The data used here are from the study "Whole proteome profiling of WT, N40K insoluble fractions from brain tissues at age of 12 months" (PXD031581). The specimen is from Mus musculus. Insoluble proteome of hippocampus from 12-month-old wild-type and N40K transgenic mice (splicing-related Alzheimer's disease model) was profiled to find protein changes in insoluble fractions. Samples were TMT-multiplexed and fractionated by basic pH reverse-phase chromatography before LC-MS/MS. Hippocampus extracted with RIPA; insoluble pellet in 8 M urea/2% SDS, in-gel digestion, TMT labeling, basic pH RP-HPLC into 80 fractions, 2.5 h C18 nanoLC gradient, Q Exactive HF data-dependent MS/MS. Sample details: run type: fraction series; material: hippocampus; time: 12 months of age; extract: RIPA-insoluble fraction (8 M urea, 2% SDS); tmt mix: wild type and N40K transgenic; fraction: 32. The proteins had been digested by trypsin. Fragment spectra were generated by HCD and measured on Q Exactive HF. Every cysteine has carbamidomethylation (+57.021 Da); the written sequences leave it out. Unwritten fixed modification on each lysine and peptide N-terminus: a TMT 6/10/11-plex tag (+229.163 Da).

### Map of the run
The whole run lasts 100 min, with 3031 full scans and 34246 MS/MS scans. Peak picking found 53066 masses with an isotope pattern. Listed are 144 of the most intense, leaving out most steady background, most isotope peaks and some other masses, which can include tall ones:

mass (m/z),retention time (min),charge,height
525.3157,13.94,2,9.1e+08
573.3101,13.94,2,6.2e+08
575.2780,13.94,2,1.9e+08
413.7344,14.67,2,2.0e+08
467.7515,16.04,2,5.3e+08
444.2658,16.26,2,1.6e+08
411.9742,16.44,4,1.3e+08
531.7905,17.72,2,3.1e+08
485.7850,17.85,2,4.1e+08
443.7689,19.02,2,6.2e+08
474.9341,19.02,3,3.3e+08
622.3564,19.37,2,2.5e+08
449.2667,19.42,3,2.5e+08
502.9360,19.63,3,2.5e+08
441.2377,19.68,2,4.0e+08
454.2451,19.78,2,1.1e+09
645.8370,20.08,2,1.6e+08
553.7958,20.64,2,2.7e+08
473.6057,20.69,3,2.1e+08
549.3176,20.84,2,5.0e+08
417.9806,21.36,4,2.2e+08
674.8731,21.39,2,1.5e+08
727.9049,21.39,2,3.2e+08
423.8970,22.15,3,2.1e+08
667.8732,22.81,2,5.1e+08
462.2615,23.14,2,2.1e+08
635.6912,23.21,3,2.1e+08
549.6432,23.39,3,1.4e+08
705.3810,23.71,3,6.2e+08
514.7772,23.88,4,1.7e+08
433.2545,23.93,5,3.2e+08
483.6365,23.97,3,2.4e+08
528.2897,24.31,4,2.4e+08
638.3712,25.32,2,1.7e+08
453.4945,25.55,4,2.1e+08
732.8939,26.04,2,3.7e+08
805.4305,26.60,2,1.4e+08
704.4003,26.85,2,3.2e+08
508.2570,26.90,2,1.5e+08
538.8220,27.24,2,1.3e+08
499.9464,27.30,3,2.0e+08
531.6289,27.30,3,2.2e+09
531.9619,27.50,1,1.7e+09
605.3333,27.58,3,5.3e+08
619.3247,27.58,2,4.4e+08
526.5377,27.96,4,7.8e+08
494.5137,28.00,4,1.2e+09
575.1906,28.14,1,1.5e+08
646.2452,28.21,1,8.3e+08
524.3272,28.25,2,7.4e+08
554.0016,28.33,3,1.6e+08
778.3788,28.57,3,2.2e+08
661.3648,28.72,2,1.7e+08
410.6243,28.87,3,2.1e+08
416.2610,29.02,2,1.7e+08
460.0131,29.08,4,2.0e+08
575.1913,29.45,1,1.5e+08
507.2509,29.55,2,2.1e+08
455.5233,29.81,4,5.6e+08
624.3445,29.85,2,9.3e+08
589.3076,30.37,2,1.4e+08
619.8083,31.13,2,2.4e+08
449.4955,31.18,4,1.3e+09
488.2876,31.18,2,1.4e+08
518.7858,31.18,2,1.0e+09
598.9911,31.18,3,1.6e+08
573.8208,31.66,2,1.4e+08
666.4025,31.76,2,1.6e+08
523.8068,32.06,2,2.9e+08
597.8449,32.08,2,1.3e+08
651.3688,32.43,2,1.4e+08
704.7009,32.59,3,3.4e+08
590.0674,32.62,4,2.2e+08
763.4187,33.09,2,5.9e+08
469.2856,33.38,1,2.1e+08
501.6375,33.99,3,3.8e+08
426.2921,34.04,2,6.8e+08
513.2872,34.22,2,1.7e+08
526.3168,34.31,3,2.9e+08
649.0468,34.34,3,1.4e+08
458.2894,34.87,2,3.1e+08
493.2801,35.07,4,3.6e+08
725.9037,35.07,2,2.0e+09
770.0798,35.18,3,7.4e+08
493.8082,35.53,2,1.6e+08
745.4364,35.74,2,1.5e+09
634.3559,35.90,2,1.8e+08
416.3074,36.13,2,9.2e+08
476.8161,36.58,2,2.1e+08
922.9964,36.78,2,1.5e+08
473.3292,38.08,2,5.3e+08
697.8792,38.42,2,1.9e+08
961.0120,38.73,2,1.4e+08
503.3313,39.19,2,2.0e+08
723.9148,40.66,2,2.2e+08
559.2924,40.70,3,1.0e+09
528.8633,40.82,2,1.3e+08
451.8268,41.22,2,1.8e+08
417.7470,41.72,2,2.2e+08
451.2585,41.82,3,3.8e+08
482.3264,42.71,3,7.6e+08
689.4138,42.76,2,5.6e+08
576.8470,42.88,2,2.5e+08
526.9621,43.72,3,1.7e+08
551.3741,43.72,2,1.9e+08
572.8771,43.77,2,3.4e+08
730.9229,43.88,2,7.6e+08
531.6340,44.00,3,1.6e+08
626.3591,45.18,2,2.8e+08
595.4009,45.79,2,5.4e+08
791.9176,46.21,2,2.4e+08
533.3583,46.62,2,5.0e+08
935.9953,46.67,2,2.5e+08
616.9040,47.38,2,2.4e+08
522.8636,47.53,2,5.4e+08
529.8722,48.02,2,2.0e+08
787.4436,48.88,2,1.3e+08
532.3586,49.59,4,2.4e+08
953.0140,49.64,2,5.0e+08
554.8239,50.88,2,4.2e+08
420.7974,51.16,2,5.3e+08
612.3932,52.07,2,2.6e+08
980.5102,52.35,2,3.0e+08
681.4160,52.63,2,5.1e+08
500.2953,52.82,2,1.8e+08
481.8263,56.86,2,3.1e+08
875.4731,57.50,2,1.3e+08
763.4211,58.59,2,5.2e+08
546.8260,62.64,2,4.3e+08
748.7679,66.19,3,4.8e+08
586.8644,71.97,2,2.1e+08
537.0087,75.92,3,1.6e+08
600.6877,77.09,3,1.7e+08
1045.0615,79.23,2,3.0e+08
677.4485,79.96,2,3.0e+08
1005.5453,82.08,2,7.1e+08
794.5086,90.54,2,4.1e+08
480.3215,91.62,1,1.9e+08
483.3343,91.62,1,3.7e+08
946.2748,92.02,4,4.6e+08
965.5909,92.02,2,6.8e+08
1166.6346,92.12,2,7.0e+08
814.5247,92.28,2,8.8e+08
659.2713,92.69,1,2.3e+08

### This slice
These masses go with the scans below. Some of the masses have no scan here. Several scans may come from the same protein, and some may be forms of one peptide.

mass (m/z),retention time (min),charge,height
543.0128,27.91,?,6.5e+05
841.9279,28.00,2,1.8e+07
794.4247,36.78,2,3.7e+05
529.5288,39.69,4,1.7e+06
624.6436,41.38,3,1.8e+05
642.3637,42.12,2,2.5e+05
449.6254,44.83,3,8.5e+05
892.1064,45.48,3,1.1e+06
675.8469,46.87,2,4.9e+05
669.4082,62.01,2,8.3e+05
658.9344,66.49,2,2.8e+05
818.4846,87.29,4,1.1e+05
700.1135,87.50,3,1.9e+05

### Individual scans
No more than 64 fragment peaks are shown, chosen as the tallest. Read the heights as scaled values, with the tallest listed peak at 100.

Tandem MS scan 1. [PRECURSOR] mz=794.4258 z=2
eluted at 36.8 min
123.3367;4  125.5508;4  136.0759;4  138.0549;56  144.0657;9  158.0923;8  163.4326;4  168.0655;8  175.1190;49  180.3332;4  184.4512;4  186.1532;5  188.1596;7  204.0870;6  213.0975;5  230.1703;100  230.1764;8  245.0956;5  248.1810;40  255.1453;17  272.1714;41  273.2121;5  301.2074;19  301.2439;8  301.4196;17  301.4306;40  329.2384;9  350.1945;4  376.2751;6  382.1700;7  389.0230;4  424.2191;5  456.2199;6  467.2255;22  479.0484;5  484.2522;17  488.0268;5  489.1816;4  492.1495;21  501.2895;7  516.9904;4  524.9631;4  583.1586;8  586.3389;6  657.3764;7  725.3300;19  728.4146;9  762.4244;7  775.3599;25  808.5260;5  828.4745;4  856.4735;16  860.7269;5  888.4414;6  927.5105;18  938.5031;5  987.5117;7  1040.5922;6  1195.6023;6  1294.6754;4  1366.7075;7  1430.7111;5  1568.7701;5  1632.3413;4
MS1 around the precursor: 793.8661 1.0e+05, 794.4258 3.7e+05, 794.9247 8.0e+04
Ions assigned:
ion	m/z
y1 +R	175.1190
b1 +V	329.2384
b3 +EQ	586.3389
b4 +A	657.3764
b5 +A	728.4146
b6 +Q	856.4735
b7 +A	927.5105
b8 +I	1040.5922
y1-NH3	158.0923
y4-CH4SO	484.2522
y9-CH4SO	938.5031
y11-CH4SO	1195.6023
a1	301.2439
a6	828.4745
p-CH4SO 2+	762.4244
tag ion	230.1703
Likeliest peptide: VEQAAQAIPM[Oxidation]ER
Chance of being right: 0.99
Source protein: Amyloid beta precursor like protein 1 (Aplp1, Q03157)

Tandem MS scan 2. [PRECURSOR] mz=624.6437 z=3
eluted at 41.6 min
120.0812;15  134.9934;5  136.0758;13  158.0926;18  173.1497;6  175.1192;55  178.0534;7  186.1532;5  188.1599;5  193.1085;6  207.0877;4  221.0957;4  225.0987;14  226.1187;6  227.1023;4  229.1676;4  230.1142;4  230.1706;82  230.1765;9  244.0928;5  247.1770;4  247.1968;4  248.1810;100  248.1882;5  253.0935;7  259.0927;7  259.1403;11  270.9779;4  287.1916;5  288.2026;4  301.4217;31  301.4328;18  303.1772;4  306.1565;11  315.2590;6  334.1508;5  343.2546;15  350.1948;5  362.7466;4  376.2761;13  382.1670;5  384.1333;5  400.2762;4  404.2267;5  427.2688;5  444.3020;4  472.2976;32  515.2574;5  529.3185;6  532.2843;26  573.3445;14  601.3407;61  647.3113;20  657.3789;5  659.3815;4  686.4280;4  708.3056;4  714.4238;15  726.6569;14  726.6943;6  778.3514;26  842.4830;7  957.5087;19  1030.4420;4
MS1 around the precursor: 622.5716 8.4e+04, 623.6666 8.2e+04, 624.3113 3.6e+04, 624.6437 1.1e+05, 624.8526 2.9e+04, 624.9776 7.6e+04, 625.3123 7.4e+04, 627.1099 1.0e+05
Ions assigned:
ion	m/z
y1 +R	175.1192
y2 +Q	303.1772
y3 +T	404.2267
y4 +Q	532.2843
y5 +D	647.3113
y6 +M	778.3514
y8 +DH	1030.4420
b1 +L	343.2546
b2 +E	472.2976
b3 +E	601.3407
b4 +L	714.4238
b5 +Q	842.4830
b6 +D	957.5087
y1-NH3	158.0926
y4-NH3	515.2574
a1	315.2590
a2	444.3020
a3	573.3445
a4	686.4280
DH-CO internal	225.0987
QT internal	230.1142
QD internal	244.0928
DH internal	253.0935
EE internal	259.0927
DHM internal	384.1333
tag ion	230.1706
Likeliest peptide: LEELQDHMDQTQR
Chance of being right: 0.99
Source protein: Microtubule organization protein AKNA (Akna, Q80VW7)

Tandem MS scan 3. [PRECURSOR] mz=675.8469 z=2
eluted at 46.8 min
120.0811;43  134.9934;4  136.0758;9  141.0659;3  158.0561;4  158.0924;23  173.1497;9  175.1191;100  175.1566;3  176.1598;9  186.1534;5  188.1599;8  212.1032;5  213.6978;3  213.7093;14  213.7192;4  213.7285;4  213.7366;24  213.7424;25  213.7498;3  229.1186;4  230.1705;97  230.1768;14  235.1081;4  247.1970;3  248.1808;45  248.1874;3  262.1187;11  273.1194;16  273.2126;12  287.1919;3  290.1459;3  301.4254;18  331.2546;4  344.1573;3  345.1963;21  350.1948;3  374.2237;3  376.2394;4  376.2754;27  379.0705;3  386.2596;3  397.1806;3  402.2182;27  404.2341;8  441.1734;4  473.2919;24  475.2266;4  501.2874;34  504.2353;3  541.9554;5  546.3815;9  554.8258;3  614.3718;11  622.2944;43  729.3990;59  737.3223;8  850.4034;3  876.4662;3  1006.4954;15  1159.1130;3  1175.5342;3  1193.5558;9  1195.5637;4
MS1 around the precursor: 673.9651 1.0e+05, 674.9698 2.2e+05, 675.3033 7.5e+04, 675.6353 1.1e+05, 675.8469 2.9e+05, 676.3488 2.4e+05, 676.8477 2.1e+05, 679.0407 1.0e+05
Ions assigned:
ion	m/z
y1 +R	175.1191
y2 +D	290.1459
y4 +NA	475.2266
y5 +F	622.2944
y6 +D	737.3223
y7 +L	850.4034
y9 +GV	1006.4954
b1 +D	345.1963
b2 +G	402.2182
b3 +V	501.2874
b4 +L	614.3718
b5 +D	729.3990
b6 +F	876.4662
y1-NH3	158.0924
y2-NH3	273.1194
y3-NH3	344.1573
a2	374.2237
a3	473.2919
LD internal	229.1186
FN internal	262.1187
imm(F)	120.0811
tag ion	230.1705
Likeliest peptide: DGVLDFNADR
Chance of being right: 0.99
Source protein: Centrosomal protein of 78 kDa (Cep78, Q6IRU7)

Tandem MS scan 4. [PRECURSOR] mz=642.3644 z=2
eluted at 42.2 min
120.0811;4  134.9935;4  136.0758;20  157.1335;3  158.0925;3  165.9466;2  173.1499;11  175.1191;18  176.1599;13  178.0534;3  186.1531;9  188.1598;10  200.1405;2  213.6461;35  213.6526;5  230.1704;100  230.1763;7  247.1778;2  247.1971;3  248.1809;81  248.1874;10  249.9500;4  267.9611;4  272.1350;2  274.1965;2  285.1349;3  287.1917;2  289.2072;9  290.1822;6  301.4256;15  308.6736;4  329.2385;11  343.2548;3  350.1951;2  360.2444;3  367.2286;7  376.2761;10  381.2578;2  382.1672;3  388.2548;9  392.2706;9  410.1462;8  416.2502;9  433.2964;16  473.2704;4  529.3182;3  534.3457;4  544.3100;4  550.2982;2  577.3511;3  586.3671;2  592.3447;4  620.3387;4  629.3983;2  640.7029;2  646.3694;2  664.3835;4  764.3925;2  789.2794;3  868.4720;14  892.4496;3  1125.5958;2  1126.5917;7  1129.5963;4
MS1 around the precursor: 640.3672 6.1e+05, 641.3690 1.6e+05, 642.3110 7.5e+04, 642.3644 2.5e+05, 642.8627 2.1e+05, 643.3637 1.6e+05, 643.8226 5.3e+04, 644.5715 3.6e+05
Ions assigned: none made
Likeliest peptide: unassigned

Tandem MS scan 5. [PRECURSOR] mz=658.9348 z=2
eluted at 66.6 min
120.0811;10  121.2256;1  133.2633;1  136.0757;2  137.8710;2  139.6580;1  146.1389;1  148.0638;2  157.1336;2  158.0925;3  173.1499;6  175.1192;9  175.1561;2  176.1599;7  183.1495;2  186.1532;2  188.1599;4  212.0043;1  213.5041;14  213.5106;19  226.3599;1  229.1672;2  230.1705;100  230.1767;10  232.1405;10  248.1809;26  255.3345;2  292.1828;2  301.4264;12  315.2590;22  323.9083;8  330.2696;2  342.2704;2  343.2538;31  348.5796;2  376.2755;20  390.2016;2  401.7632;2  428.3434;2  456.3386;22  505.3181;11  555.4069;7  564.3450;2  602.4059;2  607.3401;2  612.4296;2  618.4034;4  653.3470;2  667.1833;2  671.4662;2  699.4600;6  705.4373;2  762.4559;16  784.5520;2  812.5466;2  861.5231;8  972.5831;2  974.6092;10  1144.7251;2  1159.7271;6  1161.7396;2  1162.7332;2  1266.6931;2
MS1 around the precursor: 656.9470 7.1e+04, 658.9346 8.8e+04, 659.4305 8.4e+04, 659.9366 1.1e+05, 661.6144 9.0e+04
Ions assigned:
ion	m/z
y1 +K	376.2755
y2 +E	505.3181
y3 +L	618.4034
y4 +S	705.4373
y5 +G	762.4559
y6 +V	861.5231
y7 +L	974.6092
b1 +I	343.2538
b2 +L	456.3386
b3 +V	555.4069
b4 +G	612.4296
b5 +S	699.4600
b6 +L	812.5466
a1	315.2590
a2	428.3434
a5	671.4662
a6	784.5520
tag ion	230.1705
Likeliest peptide: ILVGSLEK
Chance of being right: 0.99
Source protein: Poly(A) polymerase alpha (Papola, Q61183) (or a close relative)

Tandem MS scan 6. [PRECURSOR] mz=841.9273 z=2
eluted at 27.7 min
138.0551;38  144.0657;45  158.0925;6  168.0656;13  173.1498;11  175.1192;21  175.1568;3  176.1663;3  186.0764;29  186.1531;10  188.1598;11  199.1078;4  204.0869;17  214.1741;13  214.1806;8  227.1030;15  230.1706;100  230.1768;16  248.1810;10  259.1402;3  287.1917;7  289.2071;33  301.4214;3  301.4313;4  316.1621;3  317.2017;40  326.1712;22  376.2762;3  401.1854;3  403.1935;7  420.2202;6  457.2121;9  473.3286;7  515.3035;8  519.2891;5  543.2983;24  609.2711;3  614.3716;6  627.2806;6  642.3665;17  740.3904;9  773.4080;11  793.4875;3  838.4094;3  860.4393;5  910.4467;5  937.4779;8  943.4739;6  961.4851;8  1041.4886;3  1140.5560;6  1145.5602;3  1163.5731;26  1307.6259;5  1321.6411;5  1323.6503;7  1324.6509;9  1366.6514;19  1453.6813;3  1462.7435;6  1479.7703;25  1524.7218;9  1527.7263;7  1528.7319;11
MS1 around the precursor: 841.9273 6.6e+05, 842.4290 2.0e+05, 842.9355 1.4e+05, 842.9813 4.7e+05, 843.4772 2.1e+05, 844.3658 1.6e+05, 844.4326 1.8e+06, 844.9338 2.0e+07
Ions assigned:
ion	m/z
y1 +R	175.1192
y4 +SGT	420.2202
y5 +V	519.2891
y8 +MST	838.4094
y9 +V	937.4779
y11 +PE	1163.5731
b1 +S	317.2017
b3 +PE	543.2983
b4 +V	642.3665
b5 +M	773.4080
b6 +S	860.4393
b7 +T	961.4851
y1-NH3	158.0925
y2-NH3	259.1402
y3-NH3	316.1621
y4-NH3	403.1935
y11-H2O	1145.5602
b7-H2O	943.4739
a1	289.2071
a3	515.3035
a4	614.3716
HexNAc fragment	138.0551
HexNAc fragment	144.0657
HexNAc-2H2O	168.0656
HexNAc-H2O	186.0764
HexNAc	204.0869
Y0 2+	740.3904
Y0	1479.7703
PE-CO internal	199.1078
PE internal	227.1030
PEV internal	326.1712
PEVM internal	457.2121
tag ion	230.1706
Likeliest peptide: SPEVMSTVSGTR and O-linked sugar of composition HexNAc1 (+203.079 Da), position not fixed by the fragments
Chance of being right: 0.90
Source protein: SH3 and multiple ankyrin repeat domains protein 2 (Shank2, Q80Z38)

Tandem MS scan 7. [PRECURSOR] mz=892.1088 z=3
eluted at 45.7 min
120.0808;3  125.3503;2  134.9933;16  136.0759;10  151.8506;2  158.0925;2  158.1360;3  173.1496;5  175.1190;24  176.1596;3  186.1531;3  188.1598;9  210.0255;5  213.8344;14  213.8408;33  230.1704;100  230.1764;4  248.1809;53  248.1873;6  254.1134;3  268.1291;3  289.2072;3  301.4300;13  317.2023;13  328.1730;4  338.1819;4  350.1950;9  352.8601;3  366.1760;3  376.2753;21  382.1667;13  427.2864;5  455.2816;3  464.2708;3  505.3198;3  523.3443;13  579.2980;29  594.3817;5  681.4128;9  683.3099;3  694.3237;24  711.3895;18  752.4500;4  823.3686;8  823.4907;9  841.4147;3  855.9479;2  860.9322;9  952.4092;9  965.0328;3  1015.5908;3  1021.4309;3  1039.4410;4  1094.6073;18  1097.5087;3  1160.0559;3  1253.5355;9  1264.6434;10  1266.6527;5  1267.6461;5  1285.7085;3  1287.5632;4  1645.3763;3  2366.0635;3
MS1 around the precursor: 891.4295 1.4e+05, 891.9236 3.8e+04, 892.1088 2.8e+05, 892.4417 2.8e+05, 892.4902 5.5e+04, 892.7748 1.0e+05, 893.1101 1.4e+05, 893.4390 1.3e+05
Ions assigned:
ion	m/z
y1 +K	376.2753
y2 +F	523.3443
y3 +A	594.3817
y4 +S	681.4128
y5 +A	752.4500
y6 +A	823.4907
y9 +PSS	1094.6073
y12 2+ +GNR	711.3895
b1 +S	317.2023
b2 +F	464.2708
b3 +D	579.2980
b4 +D	694.3237
b5 +E	823.3686
b6 +E	952.4092
b7 +S	1039.4410
b9 +VD	1253.5355
y19-NH3 2+	1097.5087
b7-H2O	1021.4309
a1	289.2072
GNR internal	328.1730
imm(F)	120.0808
tag ion	230.1704
Likeliest peptide: SFDDEESVDGNRPSSAASAFK
Chance of being right: 0.99
Source protein: CLIP-associating protein 2 (Clasp2, Q8BRT1)

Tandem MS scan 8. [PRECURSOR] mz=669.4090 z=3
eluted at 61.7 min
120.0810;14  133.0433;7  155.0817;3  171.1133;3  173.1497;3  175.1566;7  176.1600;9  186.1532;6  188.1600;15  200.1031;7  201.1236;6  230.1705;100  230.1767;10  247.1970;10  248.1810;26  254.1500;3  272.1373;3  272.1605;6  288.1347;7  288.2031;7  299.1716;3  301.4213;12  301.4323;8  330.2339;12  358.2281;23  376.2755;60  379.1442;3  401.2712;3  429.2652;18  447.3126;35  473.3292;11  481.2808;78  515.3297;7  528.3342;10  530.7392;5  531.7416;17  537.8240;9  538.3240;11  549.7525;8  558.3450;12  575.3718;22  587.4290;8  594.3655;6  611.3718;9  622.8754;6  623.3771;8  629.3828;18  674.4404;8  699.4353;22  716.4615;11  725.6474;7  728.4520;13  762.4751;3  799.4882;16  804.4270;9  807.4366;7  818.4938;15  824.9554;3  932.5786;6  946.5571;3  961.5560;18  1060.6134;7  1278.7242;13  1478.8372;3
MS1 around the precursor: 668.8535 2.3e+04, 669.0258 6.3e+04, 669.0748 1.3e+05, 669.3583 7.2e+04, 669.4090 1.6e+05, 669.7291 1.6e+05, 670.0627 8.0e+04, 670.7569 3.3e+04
Ions assigned:
ion	m/z
y1 +K	376.2755
y2 +A	447.3126
y3 +Q	575.3718
y4 +V	674.4404
y6 +GS	818.4938
b1 +K	587.4290
b5	961.5560
b5 2+	481.2808
b6 2+ +L	537.8240
b7 2+ +L	594.3655
b8 2+ +G	622.8754
y3-NH3	558.3450
VQA internal	299.1716
tag ion	230.1705
b6 2+ M+1	538.3240
b8 2+ M+1	623.3771
Likeliest peptide: KMGADLLGSVQAK as its M+1 isotope
Chance of being right: 0.99
Source protein: CLIP-associating protein 2 (Clasp2, Q8BRT1) (or a close relative)

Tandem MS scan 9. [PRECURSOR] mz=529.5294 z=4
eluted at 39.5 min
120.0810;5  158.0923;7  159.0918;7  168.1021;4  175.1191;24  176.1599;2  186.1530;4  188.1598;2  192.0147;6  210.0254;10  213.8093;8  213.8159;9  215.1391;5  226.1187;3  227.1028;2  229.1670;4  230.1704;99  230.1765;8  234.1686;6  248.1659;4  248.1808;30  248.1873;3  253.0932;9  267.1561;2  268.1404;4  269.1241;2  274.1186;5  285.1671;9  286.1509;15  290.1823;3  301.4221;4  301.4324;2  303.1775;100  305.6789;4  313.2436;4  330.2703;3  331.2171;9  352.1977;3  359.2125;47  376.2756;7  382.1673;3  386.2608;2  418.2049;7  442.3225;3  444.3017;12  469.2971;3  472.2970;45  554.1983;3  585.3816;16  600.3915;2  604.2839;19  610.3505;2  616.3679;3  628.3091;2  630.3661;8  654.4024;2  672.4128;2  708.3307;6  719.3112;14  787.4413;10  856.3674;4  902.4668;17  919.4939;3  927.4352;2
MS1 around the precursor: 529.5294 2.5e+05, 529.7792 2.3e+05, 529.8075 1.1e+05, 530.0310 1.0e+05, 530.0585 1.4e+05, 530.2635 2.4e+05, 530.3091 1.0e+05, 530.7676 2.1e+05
Ions assigned:
ion	m/z
y1 +R	175.1191
y2 +Q	303.1775
y3 +D	418.2049
y4 +W	604.2839
y5 +D	719.3112
y6 +H	856.3674
b1 +E	359.2125
b2 +I	472.2970
b3 +L	585.3816
b4 +S	672.4128
b5 +D	787.4413
b6 +D	902.4668
b7 2+ +K	630.3661
y1-NH3	158.0923
y2-H2O	285.1671
y2-NH3	286.1509
b4-H2O	654.4024
a1	331.2171
a2	444.3017
HD internal	253.0932
HDWD internal	554.1983
DKH internal	610.3505
imm(W)	159.0918
tag ion	230.1704
Likeliest peptide: EILSDDKHDWDQR
Chance of being right: 0.99
Source protein: CLIP-associating protein 2 (Clasp2, Q8BRT1)

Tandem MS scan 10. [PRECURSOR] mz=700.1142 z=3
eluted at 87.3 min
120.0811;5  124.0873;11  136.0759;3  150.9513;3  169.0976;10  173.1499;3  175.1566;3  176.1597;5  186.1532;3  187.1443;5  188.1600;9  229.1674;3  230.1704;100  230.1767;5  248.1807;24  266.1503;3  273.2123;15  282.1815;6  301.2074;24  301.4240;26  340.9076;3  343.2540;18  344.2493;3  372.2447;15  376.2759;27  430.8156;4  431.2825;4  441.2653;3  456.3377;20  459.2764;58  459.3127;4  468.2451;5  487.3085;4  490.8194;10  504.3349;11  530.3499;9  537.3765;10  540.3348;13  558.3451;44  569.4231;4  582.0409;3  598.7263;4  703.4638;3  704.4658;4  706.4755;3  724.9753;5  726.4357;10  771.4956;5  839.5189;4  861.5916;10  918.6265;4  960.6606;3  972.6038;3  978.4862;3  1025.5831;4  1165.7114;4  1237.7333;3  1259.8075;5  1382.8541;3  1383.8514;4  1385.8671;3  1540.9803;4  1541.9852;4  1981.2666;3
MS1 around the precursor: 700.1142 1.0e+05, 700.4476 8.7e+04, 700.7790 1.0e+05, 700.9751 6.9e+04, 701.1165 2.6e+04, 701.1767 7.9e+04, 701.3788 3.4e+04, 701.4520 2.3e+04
Ions assigned:
ion	m/z
y1 +K	376.2759
y2 +Q	504.3349
y3 +K	861.5916
y4 +V	960.6606
y5 2+ +L	537.3765
y7 +AD	1259.8075
y10 +PAL	1540.9803
b1 +A	301.2074
b2 +A	372.2447
b3 +S	459.2764
b4 +V	558.3451
b6 +PA	726.4357
b7 +L	839.5189
b9 +AD	1025.5831
b11 +LV	1237.7333
y2-NH3	487.3085
b3-H2O	441.2653
b4-H2O	540.3348
a1	273.2123
a2	344.2493
a3	431.2825
a4	530.3499
PA internal	169.0976
PAL internal	282.1815
PALAD internal	468.2451
tag ion	230.1704
y10 M+1	1541.9852
Likeliest peptide: AASVPALADLVKQK
Chance of being right: 0.99
Source protein: SH3 and multiple ankyrin repeat domains protein 2 (Shank2, Q80Z38)

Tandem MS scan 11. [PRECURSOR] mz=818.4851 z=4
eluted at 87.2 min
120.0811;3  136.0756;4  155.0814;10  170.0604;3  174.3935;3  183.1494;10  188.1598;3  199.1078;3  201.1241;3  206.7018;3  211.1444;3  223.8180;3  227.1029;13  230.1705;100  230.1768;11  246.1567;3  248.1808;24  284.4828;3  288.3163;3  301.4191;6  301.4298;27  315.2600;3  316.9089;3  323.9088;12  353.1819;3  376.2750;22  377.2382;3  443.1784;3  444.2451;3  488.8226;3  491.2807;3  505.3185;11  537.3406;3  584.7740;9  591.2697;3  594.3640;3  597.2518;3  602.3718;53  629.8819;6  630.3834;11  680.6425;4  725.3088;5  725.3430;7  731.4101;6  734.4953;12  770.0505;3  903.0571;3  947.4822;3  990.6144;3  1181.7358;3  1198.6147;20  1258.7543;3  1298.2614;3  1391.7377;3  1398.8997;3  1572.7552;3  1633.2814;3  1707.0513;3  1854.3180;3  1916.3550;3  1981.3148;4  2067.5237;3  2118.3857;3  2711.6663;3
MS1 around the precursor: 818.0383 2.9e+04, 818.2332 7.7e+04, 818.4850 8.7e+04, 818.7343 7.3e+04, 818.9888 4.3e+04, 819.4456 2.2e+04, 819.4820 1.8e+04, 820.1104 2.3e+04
Ions assigned:
ion	m/z
y1 +K	376.2750
y2 +E	505.3185
y3 +P	602.3718
y4 +E	731.4101
y6 +ES	947.4822
y9 +PGP	1198.6147
b1 +F	377.2382
b2 +K	734.4953
b5 2+ +PLE	537.3406
b6 2+ +N	594.3640
b7 +A	1258.7543
b7 2+	629.8819
PESE internal	443.1784
PGPESE internal	597.2518
imm(F)	120.0811
tag ion	230.1705
b7 2+ M+1	630.3834
Likeliest peptide: FKPLENAVFKPIPGPESEPEK as its M+1 isotope
Chance of being right: 0.99
Source protein: Germinal-center associated nuclear protein (Mcm3ap, Q9WUU9)

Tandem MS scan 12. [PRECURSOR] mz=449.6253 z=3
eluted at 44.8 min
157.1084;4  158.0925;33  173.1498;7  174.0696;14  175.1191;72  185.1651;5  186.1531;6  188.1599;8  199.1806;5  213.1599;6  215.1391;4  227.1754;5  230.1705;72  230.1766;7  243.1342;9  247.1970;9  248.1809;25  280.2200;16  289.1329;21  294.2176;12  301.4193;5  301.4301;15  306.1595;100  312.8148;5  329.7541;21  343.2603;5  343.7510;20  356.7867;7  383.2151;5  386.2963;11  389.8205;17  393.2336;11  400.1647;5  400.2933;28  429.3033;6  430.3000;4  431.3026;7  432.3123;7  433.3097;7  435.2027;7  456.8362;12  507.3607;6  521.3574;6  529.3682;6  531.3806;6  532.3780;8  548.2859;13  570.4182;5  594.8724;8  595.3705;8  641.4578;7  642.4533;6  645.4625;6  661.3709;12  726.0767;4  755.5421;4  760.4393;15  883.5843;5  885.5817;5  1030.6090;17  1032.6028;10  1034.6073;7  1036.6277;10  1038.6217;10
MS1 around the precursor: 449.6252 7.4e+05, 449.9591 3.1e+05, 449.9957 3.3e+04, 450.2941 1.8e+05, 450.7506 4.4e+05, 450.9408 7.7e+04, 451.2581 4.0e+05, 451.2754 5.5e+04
Ions assigned:
ion	m/z
y1 +R	175.1191
y2 +M	306.1595
y3 +E	435.2027
y4 +L	548.2859
y5 +I	661.3709
y6 +V	760.4393
b1 2+ +K	294.2176
b2 2+ +V	343.7510
b3 2+ +I	400.2933
b4 2+ +L	456.8362
b5 2+ +E	521.3574
y1-H2O	157.1084
y1-NH3	158.0925
y2-NH3	289.1329
VI-CO internal	185.1651
IL-CO internal	199.1806
VI internal	213.1599
LE-CO internal	215.1391
IL internal	227.1754
LE internal	243.1342
tag ion	230.1705
Likeliest peptide: KVILEMR
Chance of being right: 0.50
Competing matches: KVLLEMR (prob. 0.50)
Source protein: DDB1- and CUL4-associated factor 13 (Dcaf13, Q6PAC3) (or a close relative)

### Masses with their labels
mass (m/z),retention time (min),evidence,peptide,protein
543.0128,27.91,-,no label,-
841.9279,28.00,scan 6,"SPEVMSTVSGTR, carrying O-linked sugar of composition HexNAc1 (+203.079 Da) at an undetermined site",Shank2
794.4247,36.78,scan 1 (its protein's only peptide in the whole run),VEQAAQAIPM[Oxidation]ER,Aplp1 (rests on one peptide)
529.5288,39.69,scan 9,EILSDDKHDWDQR,Clasp2
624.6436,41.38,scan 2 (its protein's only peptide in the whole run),LEELQDHMDQTQR,Akna (rests on one peptide)
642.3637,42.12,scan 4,no label,-
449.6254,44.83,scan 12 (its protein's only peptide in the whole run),KVILEMR (I or L uncertain),Dcaf13 (or a close relative) (rests on one peptide)
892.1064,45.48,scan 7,SFDDEESVDGNRPSSAASAFK,Clasp2
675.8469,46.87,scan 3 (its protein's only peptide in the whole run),DGVLDFNADR,Cep78 (rests on one peptide)
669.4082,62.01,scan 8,KMGADLLGSVQAK as its M+1 isotope,Clasp2 (or a close relative)
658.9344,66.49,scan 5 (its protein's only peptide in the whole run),ILVGSLEK,Papola (or a close relative) (rests on one peptide)
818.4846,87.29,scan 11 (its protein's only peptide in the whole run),FKPLENAVFKPIPGPESEPEK as its M+1 isotope,Mcm3ap (rests on one peptide)
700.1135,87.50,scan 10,AASVPALADLVKQK,Shank2

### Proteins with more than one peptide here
- Scans 6 and 10: 2 peptides of SH3 and multiple ankyrin repeat domains protein 2 (Shank2, Q80Z38). These scans cover residues 1053-1066 and 1286-1297 of its 1476 residues.
- Scans 7, 8 and 9: 3 peptides of CLIP-associating protein 2 (Clasp2, Q8BRT1). These scans cover residues 14-34, 103-115 and 736-748 of its 1286 residues. 1 of the peptides could also come from a close relative.